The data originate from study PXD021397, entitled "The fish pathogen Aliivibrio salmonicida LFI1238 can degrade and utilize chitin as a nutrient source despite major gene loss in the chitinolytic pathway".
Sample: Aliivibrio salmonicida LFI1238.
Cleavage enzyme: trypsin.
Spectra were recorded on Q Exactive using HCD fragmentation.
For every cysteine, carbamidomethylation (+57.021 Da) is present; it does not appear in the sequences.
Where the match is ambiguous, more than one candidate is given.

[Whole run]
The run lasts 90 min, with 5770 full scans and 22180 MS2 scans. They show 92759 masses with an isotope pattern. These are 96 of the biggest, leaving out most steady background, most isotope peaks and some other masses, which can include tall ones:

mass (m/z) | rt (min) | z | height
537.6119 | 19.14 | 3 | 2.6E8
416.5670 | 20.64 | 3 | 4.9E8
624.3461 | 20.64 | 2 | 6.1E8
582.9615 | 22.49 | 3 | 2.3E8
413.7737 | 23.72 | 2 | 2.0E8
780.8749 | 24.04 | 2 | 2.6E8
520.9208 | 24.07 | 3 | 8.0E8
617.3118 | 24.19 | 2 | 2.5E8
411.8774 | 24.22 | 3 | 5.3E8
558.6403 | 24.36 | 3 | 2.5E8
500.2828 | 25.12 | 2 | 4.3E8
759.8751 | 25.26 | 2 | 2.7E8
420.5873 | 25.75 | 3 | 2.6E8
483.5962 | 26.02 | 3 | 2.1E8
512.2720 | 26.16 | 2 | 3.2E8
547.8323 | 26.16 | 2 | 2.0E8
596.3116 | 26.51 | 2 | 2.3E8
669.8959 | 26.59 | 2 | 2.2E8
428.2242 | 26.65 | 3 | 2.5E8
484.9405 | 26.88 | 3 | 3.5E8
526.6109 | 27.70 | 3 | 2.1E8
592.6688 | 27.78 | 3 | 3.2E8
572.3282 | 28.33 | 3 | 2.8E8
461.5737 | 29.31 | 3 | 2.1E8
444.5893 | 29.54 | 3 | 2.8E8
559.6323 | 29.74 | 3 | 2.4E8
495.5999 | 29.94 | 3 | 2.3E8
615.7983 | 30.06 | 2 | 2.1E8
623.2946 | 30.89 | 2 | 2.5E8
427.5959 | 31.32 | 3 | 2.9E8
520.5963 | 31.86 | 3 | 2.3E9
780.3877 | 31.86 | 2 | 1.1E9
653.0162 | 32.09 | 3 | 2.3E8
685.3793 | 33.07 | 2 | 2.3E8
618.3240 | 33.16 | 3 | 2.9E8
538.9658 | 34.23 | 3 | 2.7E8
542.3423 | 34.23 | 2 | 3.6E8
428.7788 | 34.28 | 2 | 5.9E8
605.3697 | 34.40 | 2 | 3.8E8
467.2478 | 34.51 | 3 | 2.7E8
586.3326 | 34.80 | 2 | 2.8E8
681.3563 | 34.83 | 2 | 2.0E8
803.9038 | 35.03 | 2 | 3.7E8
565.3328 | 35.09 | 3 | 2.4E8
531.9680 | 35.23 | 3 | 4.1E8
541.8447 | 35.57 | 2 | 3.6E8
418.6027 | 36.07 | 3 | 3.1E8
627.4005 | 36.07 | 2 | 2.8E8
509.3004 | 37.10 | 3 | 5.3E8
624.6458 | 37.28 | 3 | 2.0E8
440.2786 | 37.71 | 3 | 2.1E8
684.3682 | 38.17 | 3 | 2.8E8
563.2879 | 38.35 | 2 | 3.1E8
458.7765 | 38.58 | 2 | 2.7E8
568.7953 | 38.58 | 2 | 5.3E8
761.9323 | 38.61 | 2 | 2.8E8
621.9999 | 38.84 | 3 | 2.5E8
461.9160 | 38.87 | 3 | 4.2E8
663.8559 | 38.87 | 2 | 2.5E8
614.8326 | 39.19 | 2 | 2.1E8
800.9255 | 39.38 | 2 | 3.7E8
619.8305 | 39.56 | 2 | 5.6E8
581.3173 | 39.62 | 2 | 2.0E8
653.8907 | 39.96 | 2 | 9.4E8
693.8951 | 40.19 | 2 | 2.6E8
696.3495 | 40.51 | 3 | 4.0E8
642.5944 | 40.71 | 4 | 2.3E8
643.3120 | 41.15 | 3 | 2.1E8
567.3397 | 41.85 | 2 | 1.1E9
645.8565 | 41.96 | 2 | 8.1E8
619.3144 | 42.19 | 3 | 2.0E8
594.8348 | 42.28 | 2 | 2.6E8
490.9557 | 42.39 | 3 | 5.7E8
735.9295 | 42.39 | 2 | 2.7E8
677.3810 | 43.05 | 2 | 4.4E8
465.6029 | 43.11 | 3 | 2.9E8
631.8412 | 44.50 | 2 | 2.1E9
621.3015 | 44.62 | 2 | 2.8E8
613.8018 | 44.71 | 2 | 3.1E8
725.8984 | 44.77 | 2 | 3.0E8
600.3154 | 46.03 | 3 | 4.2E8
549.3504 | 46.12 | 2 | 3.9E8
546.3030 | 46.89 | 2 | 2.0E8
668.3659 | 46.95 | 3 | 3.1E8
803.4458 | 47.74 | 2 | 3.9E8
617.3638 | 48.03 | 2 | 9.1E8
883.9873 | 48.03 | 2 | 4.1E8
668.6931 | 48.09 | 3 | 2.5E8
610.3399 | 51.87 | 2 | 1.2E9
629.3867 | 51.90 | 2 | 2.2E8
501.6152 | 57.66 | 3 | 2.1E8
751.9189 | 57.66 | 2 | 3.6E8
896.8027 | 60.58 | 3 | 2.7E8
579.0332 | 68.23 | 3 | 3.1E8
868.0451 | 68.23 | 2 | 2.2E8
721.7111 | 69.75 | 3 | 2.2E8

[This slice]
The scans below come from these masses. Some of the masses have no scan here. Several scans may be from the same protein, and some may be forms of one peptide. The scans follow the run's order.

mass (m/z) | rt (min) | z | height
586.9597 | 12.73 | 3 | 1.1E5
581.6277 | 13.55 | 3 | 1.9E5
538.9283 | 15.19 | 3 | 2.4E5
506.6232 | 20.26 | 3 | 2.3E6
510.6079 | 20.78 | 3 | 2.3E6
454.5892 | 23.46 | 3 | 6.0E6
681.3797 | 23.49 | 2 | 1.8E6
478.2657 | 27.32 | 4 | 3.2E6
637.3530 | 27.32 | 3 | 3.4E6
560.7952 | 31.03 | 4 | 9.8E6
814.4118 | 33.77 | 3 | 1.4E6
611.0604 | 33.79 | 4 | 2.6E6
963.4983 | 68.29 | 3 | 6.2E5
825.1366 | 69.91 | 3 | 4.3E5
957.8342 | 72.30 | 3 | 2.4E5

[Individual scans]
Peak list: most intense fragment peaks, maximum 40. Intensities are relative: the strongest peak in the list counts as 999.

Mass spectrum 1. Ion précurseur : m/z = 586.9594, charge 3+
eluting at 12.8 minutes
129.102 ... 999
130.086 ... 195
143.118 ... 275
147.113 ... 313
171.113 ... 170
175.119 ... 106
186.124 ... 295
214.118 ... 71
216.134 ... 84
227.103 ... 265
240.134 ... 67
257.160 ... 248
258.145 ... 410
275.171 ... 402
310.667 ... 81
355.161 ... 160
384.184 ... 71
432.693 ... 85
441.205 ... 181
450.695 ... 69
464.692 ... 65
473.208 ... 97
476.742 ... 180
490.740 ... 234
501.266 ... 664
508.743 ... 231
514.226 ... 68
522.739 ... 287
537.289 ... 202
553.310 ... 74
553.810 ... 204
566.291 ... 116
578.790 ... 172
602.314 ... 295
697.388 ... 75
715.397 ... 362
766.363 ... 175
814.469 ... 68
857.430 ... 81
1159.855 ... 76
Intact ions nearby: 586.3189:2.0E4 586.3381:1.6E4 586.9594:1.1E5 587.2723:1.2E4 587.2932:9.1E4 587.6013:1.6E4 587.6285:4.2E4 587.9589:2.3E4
Labelled peaks: 129.10 -> y1-H2O, 130.09 -> y1-NH3, 147.11 -> y1, 186.12 -> int(NV-CO), 214.12 -> int(NV), 227.10 -> int(PE), 257.16 -> y2-H2O, 258.15 -> y2-NH3, 275.17 -> y2, 355.16 -> int(PEQ), 464.69 -> b7-NH3++, 473.21 -> b7++, 501.27 -> y4, 514.23 -> b8-NH3++, 522.74 -> b8++, 537.29 -> b4, 602.31 -> y5, 697.39 -> y6-H2O, 715.40 -> y6, 814.47 -> y7
Best match: KRHDM[Oxidation]M[Oxidation]NVLTPEQK
Est. probability: 99%

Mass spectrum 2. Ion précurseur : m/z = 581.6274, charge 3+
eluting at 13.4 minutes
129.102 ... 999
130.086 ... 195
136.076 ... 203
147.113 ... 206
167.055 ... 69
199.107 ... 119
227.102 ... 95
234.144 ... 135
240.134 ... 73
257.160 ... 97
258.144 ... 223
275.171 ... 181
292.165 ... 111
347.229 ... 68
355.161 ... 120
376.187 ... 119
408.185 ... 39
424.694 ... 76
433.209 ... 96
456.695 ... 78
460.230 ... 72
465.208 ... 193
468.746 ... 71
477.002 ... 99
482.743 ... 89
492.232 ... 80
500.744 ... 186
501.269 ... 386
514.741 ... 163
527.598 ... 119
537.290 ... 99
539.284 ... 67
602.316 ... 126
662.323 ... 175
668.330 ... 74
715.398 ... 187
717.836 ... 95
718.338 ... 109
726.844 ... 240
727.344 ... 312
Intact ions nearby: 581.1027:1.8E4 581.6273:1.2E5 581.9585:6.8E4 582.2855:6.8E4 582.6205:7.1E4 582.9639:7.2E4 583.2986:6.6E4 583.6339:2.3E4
Relative to scan 1, the neutral mass is about 16.00 Da lighter. Shared peaks include scan 1's b4, y1, y2, y4, y5 and y6. Moved by the same mass, divided by the ion's charge: that scan's b7++ to 465.21, b8++ to 514.74.
Labelled peaks: 129.10 -> y1-H2O, 130.09 -> y1-NH3, 147.11 -> y1, 257.16 -> y2-H2O, 258.14 -> y2-NH3, 275.17 -> y2, 355.16 -> int(PEQ), 408.19 -> b6++, 456.70 -> b7-NH3++, 465.21 -> b7++, 501.27 -> y4, 514.74 -> b8++, 537.29 -> b4, 602.32 -> y5, 668.33 -> b5, 715.40 -> y6
Best match: KRHDMM[Oxidation]NVLTPEQK
Est. probability: 90%
Other candidates: KRHDM[Oxidation]MNVLTPEQK (5%)

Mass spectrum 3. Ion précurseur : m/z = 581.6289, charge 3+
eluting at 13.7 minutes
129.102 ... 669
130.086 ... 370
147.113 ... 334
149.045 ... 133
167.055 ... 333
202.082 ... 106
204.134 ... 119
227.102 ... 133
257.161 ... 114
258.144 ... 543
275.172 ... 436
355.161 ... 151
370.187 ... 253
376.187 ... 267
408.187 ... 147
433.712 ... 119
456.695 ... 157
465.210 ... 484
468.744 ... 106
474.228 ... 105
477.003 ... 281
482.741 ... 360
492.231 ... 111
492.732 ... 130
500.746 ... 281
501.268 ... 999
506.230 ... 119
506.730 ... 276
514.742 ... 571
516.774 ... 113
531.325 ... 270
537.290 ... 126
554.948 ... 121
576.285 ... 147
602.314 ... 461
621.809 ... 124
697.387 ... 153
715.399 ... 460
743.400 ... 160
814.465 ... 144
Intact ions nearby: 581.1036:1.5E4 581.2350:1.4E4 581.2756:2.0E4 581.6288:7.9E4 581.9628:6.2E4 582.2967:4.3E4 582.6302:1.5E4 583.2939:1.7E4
The same precursor as scan 2 and at about the same time. Recurring here: scan 2's b6++, b7++, b8++, y1, y2, y4, y5 and y6.
Labelled peaks: 129.10 -> y1-H2O, 130.09 -> y1-NH3, 147.11 -> y1, 227.10 -> int(PE), 257.16 -> y2-H2O, 258.14 -> y2-NH3, 275.17 -> y2, 355.16 -> int(PEQ), 408.19 -> b6++, 456.70 -> b7-NH3++, 465.21 -> b7++, 501.27 -> y4, 506.23 -> b8-NH3++, 514.74 -> b8++, 537.29 -> b4, 602.31 -> y5, 621.81 -> b10++, 697.39 -> y6-H2O, 715.40 -> y6, 814.47 -> y7
Best match: KRHDMM[Oxidation]NVLTPEQK
Est. probability: 60%
Other candidates: KRHDM[Oxidation]MNVLTPEQK (40%)

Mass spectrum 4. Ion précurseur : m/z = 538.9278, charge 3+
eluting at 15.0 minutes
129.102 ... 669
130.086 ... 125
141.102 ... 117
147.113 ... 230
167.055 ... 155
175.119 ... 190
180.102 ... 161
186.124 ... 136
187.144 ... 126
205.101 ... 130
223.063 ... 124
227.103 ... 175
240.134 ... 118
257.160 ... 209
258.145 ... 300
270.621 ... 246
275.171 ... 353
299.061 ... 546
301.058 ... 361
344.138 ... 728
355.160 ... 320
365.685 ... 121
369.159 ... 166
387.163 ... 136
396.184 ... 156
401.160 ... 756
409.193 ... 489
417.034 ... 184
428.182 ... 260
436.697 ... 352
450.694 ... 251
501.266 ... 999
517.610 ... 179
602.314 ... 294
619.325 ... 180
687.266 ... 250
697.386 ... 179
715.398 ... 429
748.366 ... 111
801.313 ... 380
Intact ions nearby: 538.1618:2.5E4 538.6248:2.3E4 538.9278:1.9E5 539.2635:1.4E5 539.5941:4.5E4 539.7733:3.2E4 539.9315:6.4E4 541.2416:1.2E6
Relative to scan 2, the neutral mass is about 128.10 Da lighter. Recurring here: scan 2's y1, y2, y4, y5 and y6. Moved by the same mass, divided by the ion's charge: scan 2's b4 to 409.19 (b3 here), b6++ to 344.14 (b5++ here), b7++ to 401.16 (b6++ here), b8++ to 450.69 (b7++ here).
Labelled peaks: 129.10 -> y1-H2O, 130.09 -> y1-NH3, 147.11 -> y1, 205.10 -> b3++, 227.10 -> int(PE), 257.16 -> y2-H2O, 258.15 -> y2-NH3, 270.62 -> b4++, 275.17 -> y2, 344.14 -> b5++, 355.16 -> int(PEQ), 401.16 -> b6++, 409.19 -> b3, 450.69 -> b7++, 501.27 -> y4, 602.31 -> y5, 687.27 -> b5, 697.39 -> y6-H2O, 715.40 -> y6, 801.31 -> b6
Best match: RHDMM[Oxidation]NVLTPEQK
Est. probability: 80%
Other candidates: RHDM[Oxidation]MNVLTPEQK (15%)

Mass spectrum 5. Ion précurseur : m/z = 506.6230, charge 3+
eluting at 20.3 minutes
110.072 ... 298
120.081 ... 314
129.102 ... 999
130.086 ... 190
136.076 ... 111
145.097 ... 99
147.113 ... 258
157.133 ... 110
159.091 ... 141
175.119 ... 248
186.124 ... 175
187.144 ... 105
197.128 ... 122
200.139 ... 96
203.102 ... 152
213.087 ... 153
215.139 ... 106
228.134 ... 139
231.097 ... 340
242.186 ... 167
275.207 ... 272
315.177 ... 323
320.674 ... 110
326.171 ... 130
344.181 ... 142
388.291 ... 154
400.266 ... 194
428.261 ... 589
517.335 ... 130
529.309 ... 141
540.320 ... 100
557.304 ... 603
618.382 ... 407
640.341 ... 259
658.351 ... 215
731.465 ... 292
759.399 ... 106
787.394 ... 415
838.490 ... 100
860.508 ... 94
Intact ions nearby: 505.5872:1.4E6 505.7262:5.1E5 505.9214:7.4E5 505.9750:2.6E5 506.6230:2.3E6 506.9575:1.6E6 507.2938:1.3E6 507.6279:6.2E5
Labelled peaks: 129.10 -> y1-H2O, 130.09 -> y1-NH3, 147.11 -> y1, 187.14 -> int(LT-CO), 197.13 -> int(LT-H2O), 203.10 -> int(ET-CO), 213.09 -> int(ET-H2O), 215.14 -> int(LT), 231.10 -> int(ET), 242.19 -> int(IK), 275.21 -> y2, 315.18 -> b3, 320.67 -> b6-H2O++, 326.17 -> int(IET-H2O), 344.18 -> int(IET), 388.29 -> y3, 400.27 -> a4, 428.26 -> b4, 517.34 -> y4, 529.31 -> a5, 557.30 -> b5, 618.38 -> y5, 640.34 -> b6-H2O, 658.35 -> b6, 731.47 -> y6, 759.40 -> a7, 787.39 -> b7, 860.51 -> y7
Best match: RSAIETELTEIKK
Est. probability: 99%

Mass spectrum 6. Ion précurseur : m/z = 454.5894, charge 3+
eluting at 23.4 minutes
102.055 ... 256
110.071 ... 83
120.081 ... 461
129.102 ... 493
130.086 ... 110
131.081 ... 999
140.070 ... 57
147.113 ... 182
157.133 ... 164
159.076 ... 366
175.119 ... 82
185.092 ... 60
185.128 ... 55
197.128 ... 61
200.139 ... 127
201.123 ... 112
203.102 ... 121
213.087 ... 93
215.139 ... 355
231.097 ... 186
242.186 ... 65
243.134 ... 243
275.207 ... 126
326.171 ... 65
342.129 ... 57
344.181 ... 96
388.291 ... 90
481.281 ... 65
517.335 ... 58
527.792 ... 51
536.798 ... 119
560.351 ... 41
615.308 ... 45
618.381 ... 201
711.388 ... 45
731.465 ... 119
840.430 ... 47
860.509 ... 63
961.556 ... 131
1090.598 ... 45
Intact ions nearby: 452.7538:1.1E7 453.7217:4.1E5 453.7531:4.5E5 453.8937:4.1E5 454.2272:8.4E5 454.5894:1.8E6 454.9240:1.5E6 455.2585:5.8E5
Compared with scan 5, the neutral mass is about 156.10 Da lighter. The peaks in common include that scan's y1, y2, y3, y4, y5, y6 and y7. Shifted by that mass: that scan's b3 to 159.08 (b2 here).
Labelled peaks: 102.06 -> Imm-E, 129.10 -> y1-H2O, 130.09 -> y1-NH3, 131.08 -> a2, 147.11 -> y1, 157.13 -> int(AI-CO), 159.08 -> b2, 185.13 -> int(AI), 197.13 -> int(LT-H2O), 203.10 -> int(ET-CO), 213.09 -> int(ET-H2O), 215.14 -> int(LT), 231.10 -> int(ET), 242.19 -> int(IK), 243.13 -> int(IE), 275.21 -> y2, 326.17 -> int(IET-H2O), 344.18 -> int(IET), 388.29 -> y3, 481.28 -> y8++, 517.34 -> y4, 536.80 -> y9-H2O++, 618.38 -> y5, 731.47 -> y6, 860.51 -> y7, 961.56 -> y8, 1090.60 -> y9
Best match: SAIETELTEIKK
Est. probability: 99%

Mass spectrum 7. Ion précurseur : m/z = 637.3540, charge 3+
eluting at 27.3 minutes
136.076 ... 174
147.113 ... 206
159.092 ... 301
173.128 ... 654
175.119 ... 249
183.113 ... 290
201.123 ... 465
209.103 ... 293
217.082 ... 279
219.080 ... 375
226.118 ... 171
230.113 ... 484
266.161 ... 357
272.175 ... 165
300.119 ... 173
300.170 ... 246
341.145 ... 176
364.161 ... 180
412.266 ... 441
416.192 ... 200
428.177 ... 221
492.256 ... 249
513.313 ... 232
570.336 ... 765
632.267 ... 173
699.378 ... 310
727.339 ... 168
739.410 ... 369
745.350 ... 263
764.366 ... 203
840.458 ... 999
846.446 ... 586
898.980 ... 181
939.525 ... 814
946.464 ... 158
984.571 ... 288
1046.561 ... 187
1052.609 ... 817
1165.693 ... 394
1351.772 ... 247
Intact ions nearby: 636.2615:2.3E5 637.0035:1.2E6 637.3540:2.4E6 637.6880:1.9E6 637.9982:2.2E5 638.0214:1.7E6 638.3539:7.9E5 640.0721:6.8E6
Labelled peaks: 147.11 -> y1, 159.09 -> Imm-W, 173.13 -> a2, 183.11 -> b2-H2O, 201.12 -> b2, 217.08 -> int(SE), 230.11 -> int(TQ), 266.16 -> int(HK), 272.18 -> int(WL-CO), 300.17 -> int(WL), 364.16 -> int(PEH), 412.27 -> y3, 416.19 -> int(TQW), 492.26 -> int(PEHK), 727.34 -> b6-H2O, 739.41 -> y6, 745.35 -> b6, 840.46 -> y7, 898.98 -> y15++, 939.53 -> y8, 1052.61 -> y9, 1165.69 -> y10, 1351.77 -> y11
Best match: ISETQWLLVTTPEHKK
Est. probability: 99%

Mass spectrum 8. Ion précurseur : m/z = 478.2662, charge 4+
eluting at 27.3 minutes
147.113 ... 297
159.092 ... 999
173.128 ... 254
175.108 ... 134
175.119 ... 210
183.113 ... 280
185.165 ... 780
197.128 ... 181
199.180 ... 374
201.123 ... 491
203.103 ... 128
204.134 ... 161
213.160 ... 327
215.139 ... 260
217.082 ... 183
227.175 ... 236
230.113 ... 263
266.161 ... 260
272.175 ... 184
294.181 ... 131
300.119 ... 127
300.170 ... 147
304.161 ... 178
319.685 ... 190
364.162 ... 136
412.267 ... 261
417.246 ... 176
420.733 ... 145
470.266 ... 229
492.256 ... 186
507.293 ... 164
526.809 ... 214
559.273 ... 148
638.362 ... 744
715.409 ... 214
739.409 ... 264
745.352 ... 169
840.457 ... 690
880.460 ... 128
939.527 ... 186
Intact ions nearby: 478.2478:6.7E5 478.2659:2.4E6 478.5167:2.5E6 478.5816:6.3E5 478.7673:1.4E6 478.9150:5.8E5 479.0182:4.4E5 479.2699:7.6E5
Same neutral mass as scan 7, in a different charge state and at about the same time. Shared peaks include scan 7's b2, b6, y1, y3, y6, y7 and y8.
Labelled peaks: 147.11 -> y1, 159.09 -> Imm-W, 173.13 -> a2, 175.11 -> int(TT-CO), 183.11 -> b2-H2O, 185.17 -> int(LV-CO), 199.18 -> int(LL-CO), 201.12 -> b2, 203.10 -> int(TT), 213.16 -> int(LV), 217.08 -> int(SE), 227.18 -> int(LL), 230.11 -> int(TQ), 266.16 -> int(HK), 272.18 -> int(WL-CO), 300.17 -> int(WL), 319.69 -> y5++, 364.16 -> int(PEH), 412.27 -> y3, 420.73 -> y7++, 470.27 -> y8++, 492.26 -> int(PEHK), 526.81 -> y9++, 559.27 -> b5, 638.36 -> y5, 739.41 -> y6, 745.35 -> b6, 840.46 -> y7, 939.53 -> y8
Best match: ISETQWLLVTTPEHKK
Est. probability: 99%

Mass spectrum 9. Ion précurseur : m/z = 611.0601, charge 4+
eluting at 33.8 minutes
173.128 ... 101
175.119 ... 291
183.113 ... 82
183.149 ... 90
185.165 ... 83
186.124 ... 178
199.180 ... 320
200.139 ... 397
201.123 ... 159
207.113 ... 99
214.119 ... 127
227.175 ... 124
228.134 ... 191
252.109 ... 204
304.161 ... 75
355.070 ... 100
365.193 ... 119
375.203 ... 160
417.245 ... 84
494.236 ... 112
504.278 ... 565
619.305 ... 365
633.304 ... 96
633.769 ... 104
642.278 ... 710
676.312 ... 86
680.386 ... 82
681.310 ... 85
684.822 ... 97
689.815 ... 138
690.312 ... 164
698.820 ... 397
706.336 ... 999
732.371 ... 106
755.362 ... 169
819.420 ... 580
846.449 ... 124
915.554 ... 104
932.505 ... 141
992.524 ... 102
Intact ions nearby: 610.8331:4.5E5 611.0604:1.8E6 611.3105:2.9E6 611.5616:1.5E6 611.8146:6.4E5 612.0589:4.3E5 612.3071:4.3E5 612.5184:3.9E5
Labelled peaks: 173.13 -> int(LS-CO), 175.12 -> y1, 183.11 -> int(LS-H2O), 199.18 -> int(LL-CO), 201.12 -> int(LS), 227.18 -> int(LL), 252.11 -> b3, 304.16 -> y2, 365.19 -> b4, 417.25 -> y3, 494.24 -> b5, 504.28 -> y4, 619.31 -> y5, 633.77 -> b12-NH3++, 642.28 -> b12++, 689.82 -> b13-H2O++, 690.31 -> b13-NH3++, 698.82 -> b13++, 706.34 -> y6, 755.36 -> b14++, 819.42 -> y7, 932.51 -> y8
Best match: GGHLEKDENSTDLLILSDSIER
Est. probability: 99%

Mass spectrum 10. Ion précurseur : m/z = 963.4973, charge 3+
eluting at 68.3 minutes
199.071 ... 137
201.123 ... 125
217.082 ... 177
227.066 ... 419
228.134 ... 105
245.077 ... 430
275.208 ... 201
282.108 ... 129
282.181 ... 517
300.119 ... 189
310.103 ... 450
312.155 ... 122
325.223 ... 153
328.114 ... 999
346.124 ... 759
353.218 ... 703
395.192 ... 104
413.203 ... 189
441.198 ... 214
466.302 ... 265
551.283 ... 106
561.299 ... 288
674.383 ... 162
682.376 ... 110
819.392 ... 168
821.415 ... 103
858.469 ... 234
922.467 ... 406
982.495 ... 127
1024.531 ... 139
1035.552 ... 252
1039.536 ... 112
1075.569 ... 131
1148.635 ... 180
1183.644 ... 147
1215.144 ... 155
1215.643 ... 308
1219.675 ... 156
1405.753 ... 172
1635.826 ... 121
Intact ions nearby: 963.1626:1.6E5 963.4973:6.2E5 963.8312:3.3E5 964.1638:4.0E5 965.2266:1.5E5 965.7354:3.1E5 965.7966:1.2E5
Labelled peaks: 201.12 -> int(IS), 217.08 -> a2, 227.07 -> b2-H2O, 228.13 -> int(LN), 245.08 -> b2, 275.21 -> y2, 282.18 -> int(LPA), 328.11 -> b3-H2O, 346.12 -> b3, 353.22 -> int(PALA), 441.20 -> b4-H2O, 466.30 -> int(PALAI), 561.30 -> y5, 674.38 -> y6, 821.42 -> y7, 858.47 -> y8-CH4SO, 922.47 -> y8, 982.50 -> y17++, 1035.55 -> y9, 1148.64 -> y10, 1215.14 -> y22++, 1215.64 -> y22++ 13C, 1219.68 -> y11, 1405.75 -> y12
Best match: EDTLPALAISELNDWALITM[Oxidation]IGNDKK picked at isotope +1
Est. probability: 98%

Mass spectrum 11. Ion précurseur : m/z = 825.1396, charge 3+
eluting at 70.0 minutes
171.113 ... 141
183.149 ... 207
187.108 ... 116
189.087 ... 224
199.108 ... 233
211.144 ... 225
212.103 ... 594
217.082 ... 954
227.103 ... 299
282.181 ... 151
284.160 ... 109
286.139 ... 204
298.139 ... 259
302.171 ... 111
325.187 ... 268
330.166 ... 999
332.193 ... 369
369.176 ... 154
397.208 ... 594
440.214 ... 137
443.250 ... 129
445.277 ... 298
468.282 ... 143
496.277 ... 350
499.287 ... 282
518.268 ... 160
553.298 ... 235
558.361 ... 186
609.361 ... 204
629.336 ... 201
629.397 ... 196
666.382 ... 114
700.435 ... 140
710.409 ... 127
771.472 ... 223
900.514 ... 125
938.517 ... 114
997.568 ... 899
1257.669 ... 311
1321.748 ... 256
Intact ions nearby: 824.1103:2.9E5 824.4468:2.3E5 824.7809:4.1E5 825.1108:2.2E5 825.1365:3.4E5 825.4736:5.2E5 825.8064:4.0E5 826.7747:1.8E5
Labelled peaks: 171.11 -> int(TP-CO), 183.15 -> int(LP-CO), 189.09 -> a2, 199.11 -> int(TP), 211.14 -> int(LP), 212.10 -> int(PN), 217.08 -> b2, 227.10 -> int(PE), 282.18 -> int(PLA), 286.14 -> int(ADV), 298.14 -> int(PEA), 302.17 -> a3, 325.19 -> int(PNL), 330.17 -> b3, 332.19 -> y3, 369.18 -> int(PEAA), 397.21 -> int(PLAD), 440.21 -> int(PEAAA), 443.25 -> b4, 445.28 -> y4, 496.28 -> int(PLADV), 499.29 -> y10++, 553.30 -> int(PEAAAL), 558.36 -> y5, 609.36 -> int(PLADVI), 629.40 -> y6, 700.44 -> y7, 771.47 -> y8, 900.51 -> y9, 938.52 -> b9, 997.57 -> y10, 1321.75 -> y13
Best match: SELLPLADVITPNLPEAAALINAK
Est. probability: 99%

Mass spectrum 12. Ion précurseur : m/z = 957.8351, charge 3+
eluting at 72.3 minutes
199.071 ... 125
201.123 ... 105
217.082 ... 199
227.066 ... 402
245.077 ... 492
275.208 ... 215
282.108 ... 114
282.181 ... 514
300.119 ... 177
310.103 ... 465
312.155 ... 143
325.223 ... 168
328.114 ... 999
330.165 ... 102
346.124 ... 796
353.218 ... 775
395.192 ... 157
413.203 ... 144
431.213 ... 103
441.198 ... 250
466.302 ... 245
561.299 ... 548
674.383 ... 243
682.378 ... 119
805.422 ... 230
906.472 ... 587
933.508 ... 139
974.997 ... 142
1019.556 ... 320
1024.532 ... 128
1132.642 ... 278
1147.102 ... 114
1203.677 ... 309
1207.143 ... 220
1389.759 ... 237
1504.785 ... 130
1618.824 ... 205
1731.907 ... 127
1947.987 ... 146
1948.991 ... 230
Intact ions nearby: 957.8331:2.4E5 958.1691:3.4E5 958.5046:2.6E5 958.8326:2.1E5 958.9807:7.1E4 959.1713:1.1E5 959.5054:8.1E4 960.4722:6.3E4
Labelled peaks: 201.12 -> int(IS), 217.08 -> a2, 227.07 -> b2-H2O, 245.08 -> b2, 275.21 -> y2, 282.18 -> int(LPA), 312.16 -> int(DTL-H2O), 328.11 -> b3-H2O, 330.17 -> int(DTL), 346.12 -> b3, 353.22 -> int(PALA), 441.20 -> b4-H2O, 466.30 -> int(PALAI), 561.30 -> y5, 674.38 -> y6, 805.42 -> y7, 906.47 -> y8, 1019.56 -> y9, 1132.64 -> y10, 1203.68 -> y11, 1207.14 -> y22++, 1389.76 -> y12, 1504.79 -> y13, 1618.82 -> y14, 1731.91 -> y15, 1947.99 -> y17, 1948.99 -> b18-NH3
Best match: EDTLPALAISELNDWALITMIGNDKK
Est. probability: 99%

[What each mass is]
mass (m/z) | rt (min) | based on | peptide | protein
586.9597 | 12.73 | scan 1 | KRHDM[Oxidation]M[Oxidation]NVLTPEQK | Periplasmic protein CpxP (B6EN62)
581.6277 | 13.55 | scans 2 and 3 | KRHDMM[Oxidation]NVLTPEQK (site uncertain) | Periplasmic protein CpxP (B6EN62)
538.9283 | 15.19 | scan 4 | RHDMM[Oxidation]NVLTPEQK (site uncertain) | Periplasmic protein CpxP (B6EN62)
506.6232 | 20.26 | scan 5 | RSAIETELTEIKK | VSAL_I2535
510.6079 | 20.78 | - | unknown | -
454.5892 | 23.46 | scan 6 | SAIETELTEIKK | VSAL_I2535
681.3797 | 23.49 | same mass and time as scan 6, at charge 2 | SAIETELTEIKK | VSAL_I2535
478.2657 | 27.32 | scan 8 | ISETQWLLVTTPEHKK | VSAL_I2535
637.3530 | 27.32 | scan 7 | ISETQWLLVTTPEHKK | VSAL_I2535
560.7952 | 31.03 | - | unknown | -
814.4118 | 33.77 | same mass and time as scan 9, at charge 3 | GGHLEKDENSTDLLILSDSIER | thiD
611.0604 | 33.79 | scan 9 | GGHLEKDENSTDLLILSDSIER | thiD
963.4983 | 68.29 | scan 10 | EDTLPALAISELNDWALITM[Oxidation]IGNDKK picked at isotope +1 | VSAL_I2535
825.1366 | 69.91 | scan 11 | SELLPLADVITPNLPEAAALINAK | thiD
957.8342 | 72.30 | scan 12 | EDTLPALAISELNDWALITMIGNDKK | VSAL_I2535

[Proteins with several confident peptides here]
- Scans 1, 2, 3 and 4: 2 peptides of Periplasmic protein CpxP (VSAL_I2796, B6EN62). These scans cover residues 139-152 of its 168 residues.
- Scans 5, 6, 7, 8, 10 and 12: 4 peptides of tRNA-modifying protein YgfZ (VSAL_I2535, B6EKN9). These scans cover residues 14-39, 89-101 and 150-165 of its 318 residues.
- Scans 9 and 11: 2 peptides of hydroxymethylpyrimidine kinase (thiD, B6ERA9). These scans cover residues 141-164 and 191-212 of its 284 residues.